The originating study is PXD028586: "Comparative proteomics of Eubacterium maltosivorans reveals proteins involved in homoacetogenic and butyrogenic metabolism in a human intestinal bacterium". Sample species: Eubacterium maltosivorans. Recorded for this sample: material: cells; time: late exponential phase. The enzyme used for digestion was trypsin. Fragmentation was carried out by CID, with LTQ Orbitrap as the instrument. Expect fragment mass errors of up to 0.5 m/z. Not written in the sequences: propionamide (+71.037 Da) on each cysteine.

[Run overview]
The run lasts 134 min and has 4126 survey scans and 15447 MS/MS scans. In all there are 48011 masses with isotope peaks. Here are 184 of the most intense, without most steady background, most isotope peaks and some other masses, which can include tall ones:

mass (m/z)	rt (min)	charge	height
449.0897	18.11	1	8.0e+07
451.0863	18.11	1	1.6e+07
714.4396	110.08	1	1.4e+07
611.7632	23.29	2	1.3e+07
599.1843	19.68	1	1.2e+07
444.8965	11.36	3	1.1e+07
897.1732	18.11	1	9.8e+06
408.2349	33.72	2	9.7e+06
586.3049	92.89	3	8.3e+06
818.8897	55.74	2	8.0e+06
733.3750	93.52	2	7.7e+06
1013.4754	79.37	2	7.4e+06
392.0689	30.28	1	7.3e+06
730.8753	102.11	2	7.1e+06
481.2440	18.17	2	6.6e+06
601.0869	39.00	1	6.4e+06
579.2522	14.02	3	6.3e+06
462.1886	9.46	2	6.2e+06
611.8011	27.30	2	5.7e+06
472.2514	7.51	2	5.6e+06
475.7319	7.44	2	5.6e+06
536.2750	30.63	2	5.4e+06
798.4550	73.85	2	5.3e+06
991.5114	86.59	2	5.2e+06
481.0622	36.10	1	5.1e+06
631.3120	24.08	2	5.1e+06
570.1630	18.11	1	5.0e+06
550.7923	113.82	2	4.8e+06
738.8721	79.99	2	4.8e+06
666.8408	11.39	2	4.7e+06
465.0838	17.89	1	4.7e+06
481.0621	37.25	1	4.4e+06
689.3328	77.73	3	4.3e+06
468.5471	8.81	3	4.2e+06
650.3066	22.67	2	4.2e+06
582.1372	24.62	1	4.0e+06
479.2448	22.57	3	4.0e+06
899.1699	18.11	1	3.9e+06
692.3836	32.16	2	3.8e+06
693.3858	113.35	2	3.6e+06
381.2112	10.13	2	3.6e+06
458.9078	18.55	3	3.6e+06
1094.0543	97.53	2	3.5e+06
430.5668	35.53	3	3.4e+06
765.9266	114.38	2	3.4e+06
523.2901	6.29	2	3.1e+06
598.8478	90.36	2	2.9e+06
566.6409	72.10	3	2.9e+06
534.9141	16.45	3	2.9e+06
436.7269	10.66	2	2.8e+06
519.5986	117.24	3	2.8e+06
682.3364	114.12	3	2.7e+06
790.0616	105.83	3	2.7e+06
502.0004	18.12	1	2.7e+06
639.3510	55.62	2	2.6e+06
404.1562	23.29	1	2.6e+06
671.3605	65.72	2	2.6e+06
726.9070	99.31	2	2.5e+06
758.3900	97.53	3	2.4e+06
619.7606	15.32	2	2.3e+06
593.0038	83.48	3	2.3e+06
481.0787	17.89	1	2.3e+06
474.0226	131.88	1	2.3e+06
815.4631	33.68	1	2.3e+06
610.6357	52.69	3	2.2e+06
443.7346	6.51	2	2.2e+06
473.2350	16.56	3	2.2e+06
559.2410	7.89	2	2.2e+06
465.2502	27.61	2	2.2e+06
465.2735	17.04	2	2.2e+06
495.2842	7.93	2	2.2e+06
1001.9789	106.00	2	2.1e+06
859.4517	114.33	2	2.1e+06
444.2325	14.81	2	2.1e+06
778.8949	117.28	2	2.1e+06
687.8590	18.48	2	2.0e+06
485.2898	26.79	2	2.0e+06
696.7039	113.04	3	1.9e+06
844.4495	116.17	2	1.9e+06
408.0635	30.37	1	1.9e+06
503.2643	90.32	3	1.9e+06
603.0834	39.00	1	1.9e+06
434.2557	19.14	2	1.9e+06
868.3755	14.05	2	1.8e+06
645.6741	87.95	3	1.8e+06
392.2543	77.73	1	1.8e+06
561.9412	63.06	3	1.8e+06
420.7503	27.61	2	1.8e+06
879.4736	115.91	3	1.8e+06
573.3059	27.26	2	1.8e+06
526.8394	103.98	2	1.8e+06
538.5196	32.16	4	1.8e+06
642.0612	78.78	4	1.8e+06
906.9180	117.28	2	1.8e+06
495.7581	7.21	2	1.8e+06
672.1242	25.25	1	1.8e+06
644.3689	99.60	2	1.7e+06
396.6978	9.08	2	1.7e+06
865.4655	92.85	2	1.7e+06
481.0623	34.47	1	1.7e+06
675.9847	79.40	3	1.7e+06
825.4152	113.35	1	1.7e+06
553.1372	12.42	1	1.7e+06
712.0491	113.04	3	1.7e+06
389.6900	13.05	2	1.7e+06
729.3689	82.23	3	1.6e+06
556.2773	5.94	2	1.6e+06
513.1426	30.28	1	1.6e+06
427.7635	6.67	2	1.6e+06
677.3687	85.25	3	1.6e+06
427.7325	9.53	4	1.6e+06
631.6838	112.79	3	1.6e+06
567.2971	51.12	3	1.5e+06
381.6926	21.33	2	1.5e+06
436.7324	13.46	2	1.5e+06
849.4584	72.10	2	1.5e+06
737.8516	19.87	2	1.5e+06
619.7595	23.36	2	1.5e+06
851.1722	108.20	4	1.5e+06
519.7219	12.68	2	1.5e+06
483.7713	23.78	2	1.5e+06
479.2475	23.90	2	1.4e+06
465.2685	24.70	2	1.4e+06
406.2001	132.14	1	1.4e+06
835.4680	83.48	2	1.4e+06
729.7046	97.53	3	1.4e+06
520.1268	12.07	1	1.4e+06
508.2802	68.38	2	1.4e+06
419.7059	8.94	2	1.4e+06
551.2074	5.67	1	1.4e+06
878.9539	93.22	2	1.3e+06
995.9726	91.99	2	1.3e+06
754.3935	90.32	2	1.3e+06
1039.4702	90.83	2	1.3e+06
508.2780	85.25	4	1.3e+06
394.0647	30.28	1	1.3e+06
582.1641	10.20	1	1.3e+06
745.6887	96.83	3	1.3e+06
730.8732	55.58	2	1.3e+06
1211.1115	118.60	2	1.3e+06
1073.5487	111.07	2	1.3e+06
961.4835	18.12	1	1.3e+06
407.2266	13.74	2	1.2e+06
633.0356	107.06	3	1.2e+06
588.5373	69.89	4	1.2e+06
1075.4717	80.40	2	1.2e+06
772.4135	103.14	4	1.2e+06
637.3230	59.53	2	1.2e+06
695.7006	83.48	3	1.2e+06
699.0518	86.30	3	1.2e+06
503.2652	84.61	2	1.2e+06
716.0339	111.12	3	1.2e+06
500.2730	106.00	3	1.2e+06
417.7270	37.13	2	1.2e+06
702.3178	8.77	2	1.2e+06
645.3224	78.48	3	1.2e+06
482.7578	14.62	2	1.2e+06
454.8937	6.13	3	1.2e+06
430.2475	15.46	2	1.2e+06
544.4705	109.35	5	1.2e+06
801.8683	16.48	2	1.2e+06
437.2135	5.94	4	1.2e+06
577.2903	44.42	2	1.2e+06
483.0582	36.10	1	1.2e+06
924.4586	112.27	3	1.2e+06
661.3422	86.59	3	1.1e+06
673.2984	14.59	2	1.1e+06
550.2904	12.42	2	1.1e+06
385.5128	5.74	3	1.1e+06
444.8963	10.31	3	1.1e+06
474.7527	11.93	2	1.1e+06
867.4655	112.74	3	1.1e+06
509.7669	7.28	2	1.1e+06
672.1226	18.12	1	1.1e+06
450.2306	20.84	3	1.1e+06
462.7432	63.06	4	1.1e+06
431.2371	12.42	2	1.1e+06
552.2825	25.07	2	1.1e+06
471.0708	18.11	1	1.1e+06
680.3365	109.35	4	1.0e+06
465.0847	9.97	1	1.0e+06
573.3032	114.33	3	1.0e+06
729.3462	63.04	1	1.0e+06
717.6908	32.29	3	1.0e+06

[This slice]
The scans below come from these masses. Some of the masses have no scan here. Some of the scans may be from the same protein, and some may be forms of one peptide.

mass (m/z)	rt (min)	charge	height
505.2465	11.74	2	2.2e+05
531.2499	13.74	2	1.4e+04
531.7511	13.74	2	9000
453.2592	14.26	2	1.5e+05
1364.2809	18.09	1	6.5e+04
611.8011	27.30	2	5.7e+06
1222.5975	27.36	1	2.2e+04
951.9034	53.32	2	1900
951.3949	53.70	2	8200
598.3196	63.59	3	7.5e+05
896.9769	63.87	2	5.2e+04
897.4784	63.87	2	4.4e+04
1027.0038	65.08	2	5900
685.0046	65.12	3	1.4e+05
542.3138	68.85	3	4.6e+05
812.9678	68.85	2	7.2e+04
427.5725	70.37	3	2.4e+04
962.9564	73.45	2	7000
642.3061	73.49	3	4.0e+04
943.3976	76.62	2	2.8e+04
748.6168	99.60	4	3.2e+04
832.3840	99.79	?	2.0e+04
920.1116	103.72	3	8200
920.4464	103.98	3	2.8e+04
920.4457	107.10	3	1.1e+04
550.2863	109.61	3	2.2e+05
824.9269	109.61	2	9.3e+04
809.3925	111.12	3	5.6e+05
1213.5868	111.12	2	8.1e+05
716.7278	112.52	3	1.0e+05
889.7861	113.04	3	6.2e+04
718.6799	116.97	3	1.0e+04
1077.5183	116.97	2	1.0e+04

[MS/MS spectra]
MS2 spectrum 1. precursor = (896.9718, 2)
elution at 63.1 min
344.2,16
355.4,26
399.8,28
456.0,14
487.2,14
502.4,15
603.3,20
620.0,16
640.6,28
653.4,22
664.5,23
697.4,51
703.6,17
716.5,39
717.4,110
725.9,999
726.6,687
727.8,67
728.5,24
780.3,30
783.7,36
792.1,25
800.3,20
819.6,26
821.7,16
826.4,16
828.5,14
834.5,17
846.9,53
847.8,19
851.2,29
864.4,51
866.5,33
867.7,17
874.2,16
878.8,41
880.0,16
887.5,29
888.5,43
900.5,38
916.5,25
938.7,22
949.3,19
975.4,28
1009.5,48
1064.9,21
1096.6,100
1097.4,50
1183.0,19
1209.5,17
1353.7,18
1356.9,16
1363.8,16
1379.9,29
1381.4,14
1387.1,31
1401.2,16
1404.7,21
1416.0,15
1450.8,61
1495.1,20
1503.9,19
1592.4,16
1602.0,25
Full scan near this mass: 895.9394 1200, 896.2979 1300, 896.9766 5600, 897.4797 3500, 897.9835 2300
Best hit: VGADPGSISYEKSIITR (very strong)
From: Bifunctional protein FolD (folD, A0A4P9CB19)
What each peak is:
ion	m/z
b8	697.4
y6	717.4
y13++	725.9
y8	1009.5
y9	1096.6
y9 M+1	1097.4
b14	1404.7
y13	1450.8

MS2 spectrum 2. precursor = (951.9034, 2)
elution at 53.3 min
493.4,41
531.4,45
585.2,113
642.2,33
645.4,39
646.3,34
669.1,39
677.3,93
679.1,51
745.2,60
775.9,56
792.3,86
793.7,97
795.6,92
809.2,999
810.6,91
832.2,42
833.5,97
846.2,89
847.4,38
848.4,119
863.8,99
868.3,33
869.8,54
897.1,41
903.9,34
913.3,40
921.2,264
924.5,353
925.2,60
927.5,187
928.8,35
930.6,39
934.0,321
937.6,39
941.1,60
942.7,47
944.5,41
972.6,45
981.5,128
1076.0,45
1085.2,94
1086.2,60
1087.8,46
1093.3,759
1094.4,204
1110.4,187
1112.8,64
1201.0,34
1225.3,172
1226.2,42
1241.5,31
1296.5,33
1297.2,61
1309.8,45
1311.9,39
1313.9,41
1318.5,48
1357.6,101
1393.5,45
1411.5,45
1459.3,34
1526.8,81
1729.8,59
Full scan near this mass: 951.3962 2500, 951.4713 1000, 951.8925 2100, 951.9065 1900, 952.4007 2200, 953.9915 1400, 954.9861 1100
Best hit: FVACNADEGDPGAFM(+15.99)DR as its M+1 isotope (strong)
From: 4Fe-4S dicluster domain-containing protein (CPZ25_017170, A0A4P9CDH4)
What each peak is:
ion	m/z
b6	677.3
b7	792.3
y7	809.2
b8	921.2
y8	924.5
y9	981.5
b10	1093.3
b10 M+1	1094.4
y10	1110.4
y11	1225.3
y11 M+1	1226.2
y12	1296.5
b13	1318.5
y13-NH3	1393.5

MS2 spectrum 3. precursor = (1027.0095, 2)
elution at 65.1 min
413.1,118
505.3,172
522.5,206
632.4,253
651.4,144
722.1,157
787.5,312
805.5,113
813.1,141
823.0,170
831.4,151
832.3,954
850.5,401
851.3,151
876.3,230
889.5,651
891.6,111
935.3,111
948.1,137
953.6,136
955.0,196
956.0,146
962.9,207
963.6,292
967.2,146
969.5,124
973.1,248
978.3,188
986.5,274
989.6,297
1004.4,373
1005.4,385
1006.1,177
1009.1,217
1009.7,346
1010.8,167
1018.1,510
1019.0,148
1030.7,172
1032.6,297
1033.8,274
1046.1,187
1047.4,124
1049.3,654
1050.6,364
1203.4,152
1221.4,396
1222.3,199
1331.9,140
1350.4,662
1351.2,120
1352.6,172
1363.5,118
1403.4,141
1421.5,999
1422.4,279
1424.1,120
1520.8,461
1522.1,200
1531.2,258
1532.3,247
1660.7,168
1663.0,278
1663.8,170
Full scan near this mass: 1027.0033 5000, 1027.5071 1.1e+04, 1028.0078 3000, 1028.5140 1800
Best hit: KFDAAVAEGDQAKAEEAFR (very strong)
From: Small ribosomal subunit protein bS20 (rpsT, A0A4P9CCE3)
What each peak is:
ion	m/z
a5 or y4-NH3	505.3
b6	632.4
y5	651.4
y6	722.1
y15-H2O++	787.5
b8	832.3
y7	850.5
y7 M+1	851.3
b9 or y17++	889.5
y18++	962.9
b10-H2O	986.5
b10	1004.4
precursor-H2O++	1018.1
y9	1049.3
b12	1203.4
y11	1221.4
y11 M+1	1222.3
y12	1350.4
y13	1421.5
y13 M+1	1422.4
y14	1520.8
b16	1660.7

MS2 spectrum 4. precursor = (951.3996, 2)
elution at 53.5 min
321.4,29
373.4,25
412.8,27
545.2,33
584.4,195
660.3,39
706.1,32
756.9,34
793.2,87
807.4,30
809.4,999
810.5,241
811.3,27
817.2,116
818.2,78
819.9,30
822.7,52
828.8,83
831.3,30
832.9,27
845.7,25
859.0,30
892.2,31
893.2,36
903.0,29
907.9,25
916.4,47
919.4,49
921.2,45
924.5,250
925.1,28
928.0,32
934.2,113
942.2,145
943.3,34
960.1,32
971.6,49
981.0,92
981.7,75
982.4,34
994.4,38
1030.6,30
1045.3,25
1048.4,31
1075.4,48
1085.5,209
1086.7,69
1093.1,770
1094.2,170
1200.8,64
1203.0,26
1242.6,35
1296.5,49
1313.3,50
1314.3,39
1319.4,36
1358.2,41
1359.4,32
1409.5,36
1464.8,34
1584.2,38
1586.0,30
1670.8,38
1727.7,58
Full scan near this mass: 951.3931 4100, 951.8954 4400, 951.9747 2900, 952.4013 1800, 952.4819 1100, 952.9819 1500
Best hit: FVACNADEGDPGAFM(+15.99)DR (strong)
From: 4Fe-4S dicluster domain-containing protein (CPZ25_017170, A0A4P9CDH4)
What each peak is:
ion	m/z
y4	584.4
b6-NH3	660.3
y13++	706.1
y14++	793.2
y7	809.4
y7 M+1	810.5
y8	924.5
precursor-H2O++	942.2
b10-H2O	1075.4
b10	1093.1
b10 M+1	1094.2
y12	1296.5
b16	1727.7

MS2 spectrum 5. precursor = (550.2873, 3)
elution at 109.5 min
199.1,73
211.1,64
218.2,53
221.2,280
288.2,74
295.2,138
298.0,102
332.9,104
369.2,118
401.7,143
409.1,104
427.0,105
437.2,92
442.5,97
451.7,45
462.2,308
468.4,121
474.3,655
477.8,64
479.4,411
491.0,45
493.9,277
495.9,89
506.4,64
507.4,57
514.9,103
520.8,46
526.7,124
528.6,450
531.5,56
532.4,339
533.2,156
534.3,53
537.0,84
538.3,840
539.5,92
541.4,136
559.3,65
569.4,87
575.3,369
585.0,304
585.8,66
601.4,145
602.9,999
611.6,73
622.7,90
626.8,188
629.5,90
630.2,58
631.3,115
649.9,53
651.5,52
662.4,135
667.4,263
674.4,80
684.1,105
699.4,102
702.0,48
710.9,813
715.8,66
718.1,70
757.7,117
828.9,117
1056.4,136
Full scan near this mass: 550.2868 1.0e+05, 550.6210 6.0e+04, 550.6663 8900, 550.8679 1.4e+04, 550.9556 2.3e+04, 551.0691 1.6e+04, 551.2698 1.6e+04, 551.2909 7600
Best hit: EVSESMLAKVLEDAK (very strong)
From: Bifunctional protein FolD (folD, A0A4P9CB19)
What each peak is:
ion	m/z
b2-H2O	211.1
y2	218.2
b3-H2O	298.0
y3	332.9
y7++	401.7
y8++	437.2
y4	462.2
y13+++	474.3
b9-H2O++	479.4
y9++	493.9
b5	532.4
b5 M+1	533.2
y10++	559.3
y5	575.3
y11++	602.9
b12-H2O++	649.9
y12++	667.4
y6	674.4
y13-H2O++	702.0
y13++	710.9

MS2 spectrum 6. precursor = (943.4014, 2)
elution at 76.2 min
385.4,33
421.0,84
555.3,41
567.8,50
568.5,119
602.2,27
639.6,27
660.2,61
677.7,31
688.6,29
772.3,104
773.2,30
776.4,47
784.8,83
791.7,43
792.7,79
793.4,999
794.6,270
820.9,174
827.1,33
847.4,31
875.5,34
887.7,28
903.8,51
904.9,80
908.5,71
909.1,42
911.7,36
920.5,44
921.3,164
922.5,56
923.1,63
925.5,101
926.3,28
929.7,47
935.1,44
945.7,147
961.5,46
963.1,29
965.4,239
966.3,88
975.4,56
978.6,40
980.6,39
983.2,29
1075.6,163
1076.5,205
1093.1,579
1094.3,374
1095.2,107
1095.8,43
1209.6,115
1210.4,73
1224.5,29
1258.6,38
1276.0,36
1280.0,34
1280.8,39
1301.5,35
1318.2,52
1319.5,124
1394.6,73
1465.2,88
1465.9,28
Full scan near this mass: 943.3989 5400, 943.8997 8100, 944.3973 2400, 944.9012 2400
Compared with scan 4, this peptide measures about 16.00 Da lighter. Shared peaks include that scan's b10. Moved by the same mass, divided by the ion's charge: that scan's y4 to 568.5, y7 to 793.4, y8 to 908.5, y14++ to 784.8.
Best hit: FVACNADEGDPGAFMDR (very strong)
From: 4Fe-4S dicluster domain-containing protein (CPZ25_017170, A0A4P9CDH4)
What each peak is:
ion	m/z
y3	421.0
y4	568.5
b6-NH3	660.2
y14++	784.8
y7	793.4
y7 M+1	794.6
y8	908.5
b8	921.3
b8 M+1	922.5
y9	965.4
y9 M+1	966.3
b10-H2O	1075.6
y10-H2O or b10-NH3	1076.5
b10	1093.1
y11	1209.6
y11 M+1	1210.4
b13-NH3	1301.5
y13	1394.6

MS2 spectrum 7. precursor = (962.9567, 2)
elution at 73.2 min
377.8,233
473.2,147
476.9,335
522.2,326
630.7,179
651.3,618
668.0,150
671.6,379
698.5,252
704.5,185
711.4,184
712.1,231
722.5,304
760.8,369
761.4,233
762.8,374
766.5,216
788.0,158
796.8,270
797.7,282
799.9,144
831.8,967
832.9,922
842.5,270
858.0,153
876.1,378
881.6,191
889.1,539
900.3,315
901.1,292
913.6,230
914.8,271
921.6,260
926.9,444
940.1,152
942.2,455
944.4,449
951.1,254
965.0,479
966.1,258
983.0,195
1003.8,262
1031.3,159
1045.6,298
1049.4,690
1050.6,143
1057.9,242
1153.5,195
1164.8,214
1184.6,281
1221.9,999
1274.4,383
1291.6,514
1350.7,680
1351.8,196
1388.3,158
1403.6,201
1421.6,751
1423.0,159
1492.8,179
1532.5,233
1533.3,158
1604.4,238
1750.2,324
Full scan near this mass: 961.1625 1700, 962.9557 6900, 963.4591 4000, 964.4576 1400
Compared with scan 3, the neutral mass is about 128.11 Da lighter. The peaks in common include that scan's y5, y6, y9, y11, y12 and y13. Shifted by that mass: that scan's b8 to 704.5 (b7 here), b16 to 1532.5 (b15 here).
Best hit: FDAAVAEGDQAKAEEAFR (very strong)
From: Small ribosomal subunit protein bS20 (rpsT, A0A4P9CCE3)
What each peak is:
ion	m/z
y4	522.2
y5	651.3
b7	704.5
y13++	711.4
y6	722.5
y14++	760.8
b8	761.4
y16++	831.8
b17++ or b9	876.1
y8	921.6
y9	1049.4
y11	1221.9
b13	1274.4
y12	1350.7
y12 M+1	1351.8
b14	1403.6
y13	1421.6
b15	1532.5
b15 M+1	1533.3

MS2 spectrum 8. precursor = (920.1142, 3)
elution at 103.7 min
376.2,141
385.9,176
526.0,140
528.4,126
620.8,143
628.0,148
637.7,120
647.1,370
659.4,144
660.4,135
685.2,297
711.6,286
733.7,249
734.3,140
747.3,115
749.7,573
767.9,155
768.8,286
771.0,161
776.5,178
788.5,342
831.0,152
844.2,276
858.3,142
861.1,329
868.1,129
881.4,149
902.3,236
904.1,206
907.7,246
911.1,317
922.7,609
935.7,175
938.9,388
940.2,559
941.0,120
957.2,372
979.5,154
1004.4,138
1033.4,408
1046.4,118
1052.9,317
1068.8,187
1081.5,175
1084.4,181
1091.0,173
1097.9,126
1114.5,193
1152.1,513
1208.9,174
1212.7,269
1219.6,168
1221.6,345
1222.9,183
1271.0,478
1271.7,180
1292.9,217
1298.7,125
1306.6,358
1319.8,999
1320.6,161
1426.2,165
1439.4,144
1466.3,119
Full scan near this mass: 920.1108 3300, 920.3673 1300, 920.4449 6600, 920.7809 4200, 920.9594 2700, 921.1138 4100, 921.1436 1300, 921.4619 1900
Best hit: M(+15.99)GKSSIEVESVEFPEDVTQADFVAK (strong)
From: Bifunctional protein FolD (folD, A0A4P9CB19)
What each peak is:
ion	m/z
b12++	647.1
b13-H2O++	711.6
y13++	734.3
b7	749.7
b19-H2O++	1046.4
b20++	1091.0
b22++	1221.6
y11	1222.9
b12	1292.9
y12	1319.8

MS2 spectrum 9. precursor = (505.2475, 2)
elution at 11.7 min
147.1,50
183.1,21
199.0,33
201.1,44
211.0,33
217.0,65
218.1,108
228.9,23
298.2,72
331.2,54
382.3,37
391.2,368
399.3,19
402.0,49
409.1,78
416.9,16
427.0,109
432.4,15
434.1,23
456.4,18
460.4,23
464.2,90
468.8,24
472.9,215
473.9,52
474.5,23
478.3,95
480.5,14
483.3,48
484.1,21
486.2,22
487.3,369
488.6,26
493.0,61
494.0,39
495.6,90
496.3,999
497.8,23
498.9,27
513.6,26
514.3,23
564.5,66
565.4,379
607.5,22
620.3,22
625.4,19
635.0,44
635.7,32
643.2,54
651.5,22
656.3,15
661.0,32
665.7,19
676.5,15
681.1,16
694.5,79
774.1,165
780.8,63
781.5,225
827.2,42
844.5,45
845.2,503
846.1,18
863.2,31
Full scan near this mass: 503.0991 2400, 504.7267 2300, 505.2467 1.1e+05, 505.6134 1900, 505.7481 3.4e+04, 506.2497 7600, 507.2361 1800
Best hit: EVSESM(+15.99)LAK (very strong)
From: Bifunctional protein FolD (folD, A0A4P9CB19)
What each peak is:
ion	m/z
y1	147.1
y2	218.1
b3-H2O	298.2
y3	331.2
y7++	391.2
y4	478.3
precursor-H2O++	496.3
b5-H2O	514.3
y5	565.4
y6	694.5
y7	781.5

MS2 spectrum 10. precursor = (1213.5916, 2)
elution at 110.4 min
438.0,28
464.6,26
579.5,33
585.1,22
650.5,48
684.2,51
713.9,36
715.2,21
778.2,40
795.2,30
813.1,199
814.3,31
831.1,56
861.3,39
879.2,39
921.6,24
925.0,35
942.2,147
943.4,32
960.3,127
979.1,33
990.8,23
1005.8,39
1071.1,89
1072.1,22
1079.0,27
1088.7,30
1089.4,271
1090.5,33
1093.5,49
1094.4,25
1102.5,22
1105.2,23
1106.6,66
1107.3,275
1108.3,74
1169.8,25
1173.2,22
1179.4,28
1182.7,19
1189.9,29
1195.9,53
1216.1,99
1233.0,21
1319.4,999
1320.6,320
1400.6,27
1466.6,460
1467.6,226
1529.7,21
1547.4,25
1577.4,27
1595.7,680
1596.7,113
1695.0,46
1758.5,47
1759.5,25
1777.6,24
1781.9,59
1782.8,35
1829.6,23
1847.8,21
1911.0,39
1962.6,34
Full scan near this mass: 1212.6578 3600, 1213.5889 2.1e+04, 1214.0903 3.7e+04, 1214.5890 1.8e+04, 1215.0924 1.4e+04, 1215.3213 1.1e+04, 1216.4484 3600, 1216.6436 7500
Best hit: SSIEVESVEFPEDVTQADFVAK (very strong)
From: Bifunctional protein FolD (folD, A0A4P9CB19)
What each peak is:
ion	m/z
y7	778.2
b8-H2O	813.1
b8	831.1
y8-H2O	861.3
y8	879.2
b9-H2O	942.2
b9-H2O M+1	943.4
b9	960.3
b10-H2O	1089.4
b10-H2O M+1	1090.5
y10	1093.5
y10 M+1	1094.4
b10	1107.3
b10 M+1	1108.3
y12	1319.4
y12 M+1	1320.6
y13	1466.6
y13 M+1	1467.6
b14-H2O	1529.7
b14	1547.4
y14	1595.7
y14 M+1	1596.7
y16	1781.9
y16 M+1	1782.8
b17-H2O	1829.6
b17	1847.8
y17	1911.0
b18	1962.6

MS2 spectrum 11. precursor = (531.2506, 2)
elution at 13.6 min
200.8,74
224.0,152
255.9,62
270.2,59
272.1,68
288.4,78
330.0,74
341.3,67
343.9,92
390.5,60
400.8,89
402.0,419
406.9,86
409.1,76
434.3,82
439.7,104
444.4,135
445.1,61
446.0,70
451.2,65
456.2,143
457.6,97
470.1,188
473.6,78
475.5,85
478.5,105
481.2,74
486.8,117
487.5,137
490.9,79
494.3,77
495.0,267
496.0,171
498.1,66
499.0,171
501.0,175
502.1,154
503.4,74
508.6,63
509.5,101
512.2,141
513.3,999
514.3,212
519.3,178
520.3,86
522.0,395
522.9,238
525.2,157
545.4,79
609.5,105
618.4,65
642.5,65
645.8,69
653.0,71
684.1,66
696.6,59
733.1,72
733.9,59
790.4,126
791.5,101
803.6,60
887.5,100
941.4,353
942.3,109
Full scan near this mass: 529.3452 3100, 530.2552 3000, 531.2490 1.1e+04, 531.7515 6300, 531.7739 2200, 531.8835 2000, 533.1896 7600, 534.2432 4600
Best hit: CPGDAITGEK (strong)
From: 4Fe-4S dicluster domain-containing protein (CPZ25_017170, A0A4P9CDH4)
What each peak is:
ion	m/z
b2	272.1
y4	434.3
y9++ or b4	444.4
precursor-H2O++	522.0
y6	618.4
y8	790.4
y9	887.5

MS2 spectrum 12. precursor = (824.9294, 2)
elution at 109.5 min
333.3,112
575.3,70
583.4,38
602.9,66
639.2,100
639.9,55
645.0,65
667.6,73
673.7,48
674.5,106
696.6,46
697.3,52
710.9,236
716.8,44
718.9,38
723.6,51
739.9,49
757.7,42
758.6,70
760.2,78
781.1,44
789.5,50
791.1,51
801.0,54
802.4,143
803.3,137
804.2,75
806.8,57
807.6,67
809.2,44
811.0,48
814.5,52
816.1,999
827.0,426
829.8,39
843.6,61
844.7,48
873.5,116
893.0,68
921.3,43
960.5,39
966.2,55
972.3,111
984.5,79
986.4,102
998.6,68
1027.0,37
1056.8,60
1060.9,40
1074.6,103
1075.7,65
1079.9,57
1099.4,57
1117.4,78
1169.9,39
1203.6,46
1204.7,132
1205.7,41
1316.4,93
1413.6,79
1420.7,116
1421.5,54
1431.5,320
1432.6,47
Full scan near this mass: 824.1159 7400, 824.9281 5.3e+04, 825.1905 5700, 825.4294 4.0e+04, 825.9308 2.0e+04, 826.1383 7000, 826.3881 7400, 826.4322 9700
Same neutral mass as scan 5, in a different charge state and at about the same time. Shared peaks include that scan's y3, y5, y6, y11++ and y13++.
Best hit: EVSESMLAKVLEDAK (very strong)
From: Bifunctional protein FolD (folD, A0A4P9CB19)
What each peak is:
ion	m/z
y3	333.3
y5	575.3
y11++	602.9
y6	674.5
y13++	710.9
y7	802.4
precursor-H2O++	816.1
y8	873.5
y9	986.4
b10	1074.6
b10 M+1	1075.7
y11	1204.7
y11 M+1	1205.7
b13-H2O	1413.6
y13	1420.7
y13 M+1	1421.5
b13	1431.5
b13 M+1	1432.6

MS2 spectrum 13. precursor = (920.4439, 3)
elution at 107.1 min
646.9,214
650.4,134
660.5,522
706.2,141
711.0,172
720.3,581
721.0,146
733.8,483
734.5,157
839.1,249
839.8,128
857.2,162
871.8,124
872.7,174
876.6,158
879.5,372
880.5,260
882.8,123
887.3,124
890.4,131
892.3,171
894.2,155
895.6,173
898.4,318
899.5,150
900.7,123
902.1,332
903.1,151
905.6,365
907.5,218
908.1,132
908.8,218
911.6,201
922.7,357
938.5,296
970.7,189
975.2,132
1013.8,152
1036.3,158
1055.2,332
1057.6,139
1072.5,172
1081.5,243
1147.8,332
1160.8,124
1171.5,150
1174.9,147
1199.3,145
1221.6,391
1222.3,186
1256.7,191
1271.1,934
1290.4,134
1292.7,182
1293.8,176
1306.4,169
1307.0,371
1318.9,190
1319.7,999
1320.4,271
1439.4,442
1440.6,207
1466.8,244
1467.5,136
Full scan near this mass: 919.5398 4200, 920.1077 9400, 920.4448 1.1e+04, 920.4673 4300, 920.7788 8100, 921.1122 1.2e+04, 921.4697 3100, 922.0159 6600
Best hit: M(+15.99)GKSSIEVESVEFPEDVTQADFVAK as its M+1 isotope (strong)
From: Bifunctional protein FolD (folD, A0A4P9CB19)
What each peak is:
ion	m/z
b12++	646.9
y6	650.4
y12++	660.5
b13++	720.3
y13++	733.8
y8	879.5
y8 M+1	880.5
b19++	1055.2
b22++	1221.6
b23++	1271.1
b12	1292.7
b12 M+1	1293.8
y24++	1306.4
b24++	1307.0
y12	1319.7
y13	1466.8

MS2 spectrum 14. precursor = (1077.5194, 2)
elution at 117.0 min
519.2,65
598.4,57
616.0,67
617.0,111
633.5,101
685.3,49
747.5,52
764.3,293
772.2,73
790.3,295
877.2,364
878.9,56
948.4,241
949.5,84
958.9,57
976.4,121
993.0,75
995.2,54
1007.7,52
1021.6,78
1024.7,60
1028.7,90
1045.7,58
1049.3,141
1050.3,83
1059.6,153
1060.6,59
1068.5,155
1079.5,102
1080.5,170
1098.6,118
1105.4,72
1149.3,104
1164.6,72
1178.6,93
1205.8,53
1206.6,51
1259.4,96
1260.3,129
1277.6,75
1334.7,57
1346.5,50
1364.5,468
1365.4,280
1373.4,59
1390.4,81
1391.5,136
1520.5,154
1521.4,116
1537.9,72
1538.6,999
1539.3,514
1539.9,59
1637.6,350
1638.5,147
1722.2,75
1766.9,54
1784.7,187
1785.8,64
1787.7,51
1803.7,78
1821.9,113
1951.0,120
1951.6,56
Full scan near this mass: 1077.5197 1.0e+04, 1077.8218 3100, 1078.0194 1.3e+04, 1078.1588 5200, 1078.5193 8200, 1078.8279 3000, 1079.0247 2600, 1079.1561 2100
Best hit: LGAGAFVCGEETALMNSVEGK (very strong)
From: 4Fe-4S dicluster domain-containing protein (CPZ25_017170, A0A4P9CDH4)
What each peak is:
ion	m/z
y5	519.2
b7-H2O	598.4
y6	633.5
y7	764.3
b8-H2O	772.2
b8	790.3
y8	877.2
y9	948.4
y9 M+1	949.5
b10	976.4
y10	1049.3
y10 M+1	1050.3
precursor-H2O++	1068.5
b11	1105.4
y11	1178.6
b13-H2O	1259.4
b13	1277.6
y13-H2O	1346.5
y13	1364.5
y13 M+1	1365.4
b14	1390.4
y14-H2O	1520.5
y14-H2O M+1	1521.4
y14	1538.6
y15	1637.6
y15 M+1	1638.5
y16	1784.7
y16 M+1	1785.8
b18-H2O	1803.7
b18	1821.9
b19	1951.0

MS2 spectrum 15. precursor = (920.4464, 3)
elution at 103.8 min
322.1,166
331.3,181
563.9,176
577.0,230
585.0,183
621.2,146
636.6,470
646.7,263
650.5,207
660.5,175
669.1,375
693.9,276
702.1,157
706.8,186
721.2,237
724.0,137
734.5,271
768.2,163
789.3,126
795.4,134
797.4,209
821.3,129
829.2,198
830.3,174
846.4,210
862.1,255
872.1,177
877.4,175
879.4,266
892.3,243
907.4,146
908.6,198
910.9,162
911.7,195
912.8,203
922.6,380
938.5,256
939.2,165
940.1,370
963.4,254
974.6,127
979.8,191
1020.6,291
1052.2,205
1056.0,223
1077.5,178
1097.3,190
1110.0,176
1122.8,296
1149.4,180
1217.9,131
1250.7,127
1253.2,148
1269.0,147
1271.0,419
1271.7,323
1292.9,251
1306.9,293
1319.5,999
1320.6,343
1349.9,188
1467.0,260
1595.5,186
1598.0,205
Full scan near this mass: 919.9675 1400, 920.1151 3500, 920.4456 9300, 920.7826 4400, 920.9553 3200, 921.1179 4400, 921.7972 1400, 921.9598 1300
Best hit: M(+15.99)GKSSIEVESVEFPEDVTQADFVAK as its M+1 isotope (very weak)
From: Bifunctional protein FolD (folD, A0A4P9CB19), if the peptide is right
What each peak is:
ion	m/z
y6	650.5
y12++	660.5
y8	879.4
b17++	940.1
b23++	1271.0
b24++	1306.9
y12	1319.5
y12 M+1	1320.6
y13	1467.0

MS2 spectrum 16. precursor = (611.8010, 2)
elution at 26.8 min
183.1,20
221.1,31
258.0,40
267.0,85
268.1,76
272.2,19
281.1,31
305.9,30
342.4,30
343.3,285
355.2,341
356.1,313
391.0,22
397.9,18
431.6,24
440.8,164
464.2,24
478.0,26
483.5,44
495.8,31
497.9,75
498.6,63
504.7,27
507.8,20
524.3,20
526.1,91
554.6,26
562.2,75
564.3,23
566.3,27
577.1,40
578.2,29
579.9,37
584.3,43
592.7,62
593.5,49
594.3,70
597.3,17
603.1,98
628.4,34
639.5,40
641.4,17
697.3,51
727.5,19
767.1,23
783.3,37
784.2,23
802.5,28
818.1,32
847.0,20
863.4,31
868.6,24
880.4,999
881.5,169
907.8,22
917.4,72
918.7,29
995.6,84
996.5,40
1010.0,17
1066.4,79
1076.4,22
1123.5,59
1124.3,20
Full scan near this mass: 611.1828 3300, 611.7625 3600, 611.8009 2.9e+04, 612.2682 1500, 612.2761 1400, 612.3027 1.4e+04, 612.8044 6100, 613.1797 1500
Relative to scan 1, the neutral mass is about 570.34 Da lighter. Shared peaks include scan 1's b8. Shifted by that mass, divided by the ion's charge: scan 1's y9 to 526.1 (y4 here), y13 to 880.4 (y8 here), y13++ to 440.8 (y8++ here).
Best hit: VGADPGSISYEK (very strong)
From: Bifunctional protein FolD (folD, A0A4P9CB19)
What each peak is:
ion	m/z
b4	343.3
y8++	440.8
y4	526.1
b7-H2O	566.3
b7	584.3
precursor-H2O++	603.1
y5	639.5
b8	697.3
y7	783.3
y8-NH3	863.4
y8	880.4
y8 M+1	881.5
y9	995.6
y9 M+1	996.5
y10	1066.4
b11	1076.4
y11	1123.5

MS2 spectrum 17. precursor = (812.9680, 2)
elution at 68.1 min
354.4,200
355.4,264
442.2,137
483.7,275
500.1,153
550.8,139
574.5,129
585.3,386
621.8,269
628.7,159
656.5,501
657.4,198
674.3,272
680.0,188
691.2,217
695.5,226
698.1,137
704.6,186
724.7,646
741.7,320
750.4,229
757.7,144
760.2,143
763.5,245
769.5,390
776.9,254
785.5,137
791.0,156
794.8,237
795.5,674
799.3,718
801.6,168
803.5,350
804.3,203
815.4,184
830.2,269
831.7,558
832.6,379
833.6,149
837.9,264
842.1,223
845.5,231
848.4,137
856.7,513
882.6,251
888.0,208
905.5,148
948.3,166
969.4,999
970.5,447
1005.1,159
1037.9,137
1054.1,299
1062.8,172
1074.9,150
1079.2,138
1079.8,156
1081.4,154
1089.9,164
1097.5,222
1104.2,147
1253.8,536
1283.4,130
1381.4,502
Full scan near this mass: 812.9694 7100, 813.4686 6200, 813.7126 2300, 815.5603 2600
Best hit: VLEDAKSLIAGGVQPK (very strong)
From: Bifunctional protein FolD (folD, A0A4P9CB19)
What each peak is:
ion	m/z
y6	585.3
y7 or b6	656.5
y15++	763.5
y8	769.5
b8	856.7
y9	882.6
y10	969.4
y10 M+1	970.5
b11 or y11	1097.5
b13	1253.8

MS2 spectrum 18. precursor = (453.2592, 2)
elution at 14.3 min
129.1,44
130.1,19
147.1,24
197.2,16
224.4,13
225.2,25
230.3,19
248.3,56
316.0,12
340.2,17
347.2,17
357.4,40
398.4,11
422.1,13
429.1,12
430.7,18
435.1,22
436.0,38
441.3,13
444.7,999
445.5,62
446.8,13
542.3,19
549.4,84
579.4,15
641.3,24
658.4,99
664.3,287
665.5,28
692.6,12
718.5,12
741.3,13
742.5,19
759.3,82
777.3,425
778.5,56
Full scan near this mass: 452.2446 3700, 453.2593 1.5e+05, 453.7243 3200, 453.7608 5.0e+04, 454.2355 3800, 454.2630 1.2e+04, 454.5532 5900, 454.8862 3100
Best hit: KLDMAVTK (very strong)
From: Small ribosomal subunit protein bS20 (rpsT, A0A4P9CCE3)
What each peak is:
ion	m/z
y1-H2O	129.1
y1	147.1
b2-NH3	225.2
y2	248.3
b3	357.4
precursor-H2O++	444.7
y5	549.4
b6-NH3	641.3
b6	658.4
y6	664.3
b7	759.3
y7	777.3
y7 M+1	778.5

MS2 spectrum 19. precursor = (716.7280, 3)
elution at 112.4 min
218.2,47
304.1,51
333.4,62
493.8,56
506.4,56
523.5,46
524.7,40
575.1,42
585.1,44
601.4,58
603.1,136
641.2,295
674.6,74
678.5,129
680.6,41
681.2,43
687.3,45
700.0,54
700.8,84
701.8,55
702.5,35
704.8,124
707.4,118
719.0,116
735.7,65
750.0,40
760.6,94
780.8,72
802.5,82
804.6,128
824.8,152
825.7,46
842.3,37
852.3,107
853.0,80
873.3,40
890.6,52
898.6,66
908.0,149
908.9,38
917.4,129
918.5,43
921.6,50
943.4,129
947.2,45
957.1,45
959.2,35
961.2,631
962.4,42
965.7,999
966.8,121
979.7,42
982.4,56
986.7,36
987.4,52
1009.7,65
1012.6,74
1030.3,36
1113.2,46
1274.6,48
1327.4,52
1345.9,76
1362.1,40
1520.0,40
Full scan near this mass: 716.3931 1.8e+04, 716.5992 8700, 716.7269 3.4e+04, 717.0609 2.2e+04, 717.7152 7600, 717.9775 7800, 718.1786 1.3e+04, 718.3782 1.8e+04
Best hit: LLSGKEVSESMLAKVLEDAK as its M+1 isotope (very strong)
From: Bifunctional protein FolD (folD, A0A4P9CB19)
What each peak is:
ion	m/z
y2	218.2
y3	333.4
y11++	603.1
y18+++	641.2
y6	674.6
y14++	760.6
y7	802.5
y15++	824.8
b17++	908.0
y17++	917.4
b9	943.4
y18++	961.2
b18++	965.7
y9	986.7
b10-H2O	1012.6
b13	1345.9
y14	1520.0

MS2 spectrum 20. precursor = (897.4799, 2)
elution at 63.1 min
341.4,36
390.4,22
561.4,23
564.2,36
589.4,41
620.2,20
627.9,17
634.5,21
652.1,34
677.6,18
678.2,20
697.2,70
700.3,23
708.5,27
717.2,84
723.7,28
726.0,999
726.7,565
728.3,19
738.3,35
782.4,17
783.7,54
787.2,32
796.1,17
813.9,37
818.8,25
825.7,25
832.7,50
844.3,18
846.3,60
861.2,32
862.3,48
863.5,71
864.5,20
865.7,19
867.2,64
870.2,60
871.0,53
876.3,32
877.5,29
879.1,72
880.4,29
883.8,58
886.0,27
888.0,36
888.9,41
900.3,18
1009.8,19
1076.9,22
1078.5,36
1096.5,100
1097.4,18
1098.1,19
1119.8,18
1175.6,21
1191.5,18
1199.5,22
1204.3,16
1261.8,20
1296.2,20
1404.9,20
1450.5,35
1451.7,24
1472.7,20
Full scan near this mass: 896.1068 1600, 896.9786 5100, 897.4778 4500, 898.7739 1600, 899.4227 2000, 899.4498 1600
Best hit: VGADPGSISYEKSIITR as its M+1 isotope (very strong)
From: Bifunctional protein FolD (folD, A0A4P9CB19)
What each peak is:
ion	m/z
y5	589.4
b8	697.2
y6-NH3	700.3
y6	717.2
y13++	726.0
y15++	818.8
y7	846.3
precursor-H2O++	888.0
y9-H2O	1078.5
y9	1096.5
y9 M+1	1097.4
y13	1450.5
y13 M+1	1451.7

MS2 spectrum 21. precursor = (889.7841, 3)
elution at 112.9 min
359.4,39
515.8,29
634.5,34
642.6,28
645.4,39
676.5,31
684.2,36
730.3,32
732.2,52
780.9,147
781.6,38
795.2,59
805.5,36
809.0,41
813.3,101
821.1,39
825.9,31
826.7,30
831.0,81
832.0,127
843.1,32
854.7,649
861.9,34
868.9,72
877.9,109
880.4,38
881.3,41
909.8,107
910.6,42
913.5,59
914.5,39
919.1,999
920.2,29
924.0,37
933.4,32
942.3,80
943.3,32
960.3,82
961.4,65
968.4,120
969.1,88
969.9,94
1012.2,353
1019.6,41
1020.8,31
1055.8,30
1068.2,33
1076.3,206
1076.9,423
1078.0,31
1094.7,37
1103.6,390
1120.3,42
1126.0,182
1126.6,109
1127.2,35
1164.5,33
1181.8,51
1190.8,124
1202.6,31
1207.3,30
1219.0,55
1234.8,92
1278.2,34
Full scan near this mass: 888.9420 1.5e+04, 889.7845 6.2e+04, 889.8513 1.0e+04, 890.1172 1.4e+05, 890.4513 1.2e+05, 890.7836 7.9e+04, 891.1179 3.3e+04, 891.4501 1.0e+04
Best hit: SSIEVESVEFPEDVTQADFVAKLK (strong)
From: Bifunctional protein FolD (folD, A0A4P9CB19)
What each peak is:
ion	m/z
b6	645.4
y14++	780.9
b8-H2O	813.3
y22+++	832.0
y15++	854.7
y16++	919.1
b9 or y17-NH3++	960.3
y17++	968.4
y18++	1012.2
y9	1019.6
y19++	1076.9
y10-NH3	1103.6
y20++	1126.0
y21++	1190.8
y11-NH3	1202.6

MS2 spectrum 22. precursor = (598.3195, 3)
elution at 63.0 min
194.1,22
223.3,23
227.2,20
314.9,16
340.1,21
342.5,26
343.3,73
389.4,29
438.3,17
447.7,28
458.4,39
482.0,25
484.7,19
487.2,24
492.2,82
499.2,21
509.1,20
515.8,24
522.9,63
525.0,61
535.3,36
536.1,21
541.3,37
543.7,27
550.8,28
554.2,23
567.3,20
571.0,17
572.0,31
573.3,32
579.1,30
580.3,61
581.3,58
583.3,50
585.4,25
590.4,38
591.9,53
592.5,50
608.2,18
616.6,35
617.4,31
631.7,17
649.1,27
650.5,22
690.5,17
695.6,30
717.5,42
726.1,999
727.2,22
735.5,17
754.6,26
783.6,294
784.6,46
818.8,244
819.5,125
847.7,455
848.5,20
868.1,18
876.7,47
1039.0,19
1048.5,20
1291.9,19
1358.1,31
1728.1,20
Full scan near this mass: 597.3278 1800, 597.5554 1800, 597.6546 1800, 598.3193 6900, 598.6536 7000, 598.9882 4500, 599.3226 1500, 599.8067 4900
Best hit: VGADPGSISYEKSIITR (very strong)
From: Bifunctional protein FolD (folD, A0A4P9CB19)
What each peak is:
ion	m/z
b4	343.3
y3	389.4
y14+++	522.9
precursor-H2O+++	592.5
y11++	649.1
y6	717.5
y13++	726.1
y14++	783.6
y15++	818.8
y16++	847.7

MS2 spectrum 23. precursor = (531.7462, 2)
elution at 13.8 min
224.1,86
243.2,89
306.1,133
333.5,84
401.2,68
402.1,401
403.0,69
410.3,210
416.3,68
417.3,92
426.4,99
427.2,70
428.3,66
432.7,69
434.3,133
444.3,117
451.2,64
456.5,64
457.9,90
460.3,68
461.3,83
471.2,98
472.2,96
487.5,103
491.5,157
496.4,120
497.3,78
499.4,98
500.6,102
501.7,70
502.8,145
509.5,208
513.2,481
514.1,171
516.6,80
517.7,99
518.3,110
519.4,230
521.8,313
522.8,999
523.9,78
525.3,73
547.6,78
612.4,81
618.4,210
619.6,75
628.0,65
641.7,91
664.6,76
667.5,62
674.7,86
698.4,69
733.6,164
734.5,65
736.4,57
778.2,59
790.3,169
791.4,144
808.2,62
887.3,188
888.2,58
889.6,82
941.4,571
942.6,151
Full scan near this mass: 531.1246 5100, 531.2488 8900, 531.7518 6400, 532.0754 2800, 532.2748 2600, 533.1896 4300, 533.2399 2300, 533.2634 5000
Best hit: CPGDAITGEK as its M+1 isotope (strong)
From: 4Fe-4S dicluster domain-containing protein (CPZ25_017170, A0A4P9CDH4)
What each peak is:
ion	m/z
y3	333.5
y4-NH3	417.3
y4	434.3
b4	444.3
precursor-H2O++	521.8
y6	618.4
y7	733.6
y7 M+1	734.5
y8	790.3

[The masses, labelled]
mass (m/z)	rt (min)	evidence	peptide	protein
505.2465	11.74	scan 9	EVSESM(+15.99)LAK	folD
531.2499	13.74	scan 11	CPGDAITGEK	4Fe-4S dicluster domain-containing protein (A0A4P9CDH4)
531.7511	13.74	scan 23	CPGDAITGEK as its M+1 isotope	4Fe-4S dicluster domain-containing protein (A0A4P9CDH4)
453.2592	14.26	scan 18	KLDMAVTK	rpsT
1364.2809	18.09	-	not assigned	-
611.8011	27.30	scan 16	VGADPGSISYEK	folD
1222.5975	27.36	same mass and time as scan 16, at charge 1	VGADPGSISYEK	folD
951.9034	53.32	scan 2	FVACNADEGDPGAFM(+15.99)DR as its M+1 isotope	4Fe-4S dicluster domain-containing protein (A0A4P9CDH4)
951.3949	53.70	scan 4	FVACNADEGDPGAFM(+15.99)DR	4Fe-4S dicluster domain-containing protein (A0A4P9CDH4)
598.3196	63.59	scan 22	VGADPGSISYEKSIITR	folD
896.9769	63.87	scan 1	VGADPGSISYEKSIITR	folD
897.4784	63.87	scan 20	VGADPGSISYEKSIITR as its M+1 isotope	folD
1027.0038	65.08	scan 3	KFDAAVAEGDQAKAEEAFR	rpsT
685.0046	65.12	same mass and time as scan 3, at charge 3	KFDAAVAEGDQAKAEEAFR	rpsT
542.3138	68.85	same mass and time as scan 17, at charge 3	VLEDAKSLIAGGVQPK	folD
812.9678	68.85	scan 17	VLEDAKSLIAGGVQPK	folD
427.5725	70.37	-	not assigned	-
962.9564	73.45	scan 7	FDAAVAEGDQAKAEEAFR	rpsT
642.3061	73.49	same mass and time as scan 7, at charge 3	FDAAVAEGDQAKAEEAFR	rpsT
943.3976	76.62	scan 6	FVACNADEGDPGAFMDR	4Fe-4S dicluster domain-containing protein (A0A4P9CDH4)
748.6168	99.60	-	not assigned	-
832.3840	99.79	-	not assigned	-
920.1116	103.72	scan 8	M(+15.99)GKSSIEVESVEFPEDVTQADFVAK	folD
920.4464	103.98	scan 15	M(+15.99)GKSSIEVESVEFPEDVTQADFVAK as its M+1 isotope (only a guess)	folD, if the peptide is right
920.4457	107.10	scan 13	M(+15.99)GKSSIEVESVEFPEDVTQADFVAK as its M+1 isotope	folD
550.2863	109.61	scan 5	EVSESMLAKVLEDAK	folD
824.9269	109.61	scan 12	EVSESMLAKVLEDAK	folD
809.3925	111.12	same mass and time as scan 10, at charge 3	SSIEVESVEFPEDVTQADFVAK	folD
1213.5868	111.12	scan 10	SSIEVESVEFPEDVTQADFVAK	folD
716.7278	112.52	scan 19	LLSGKEVSESMLAKVLEDAK as its M+1 isotope	folD
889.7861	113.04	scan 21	SSIEVESVEFPEDVTQADFVAKLK	folD
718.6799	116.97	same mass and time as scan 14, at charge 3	LGAGAFVCGEETALMNSVEGK	4Fe-4S dicluster domain-containing protein (A0A4P9CDH4)
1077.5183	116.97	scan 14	LGAGAFVCGEETALMNSVEGK	4Fe-4S dicluster domain-containing protein (A0A4P9CDH4)

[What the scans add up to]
- Scans 1, 5, 8, 9, 10, 12, 13, 16, 17, 19, 20, 21 and 22: 9 peptides of Bifunctional protein FolD (folD, A0A4P9CB19). These scans cover residues 5-34 and 40-83 of its 300 residues. Scan 15 may belong here too.
- Scans 2, 4, 6, 11, 14 and 23: 3 peptides of 4Fe-4S dicluster domain-containing protein (CPZ25_017170, A0A4P9CDH4). These scans cover residues 192-208, 279-299 and 561-570 of its 599 residues.
- Scans 3, 7 and 18: 3 peptides of Small ribosomal subunit protein bS20 (rpsT, A0A4P9CCE3). These scans cover residues 34-52 and 57-64 of its 88 residues.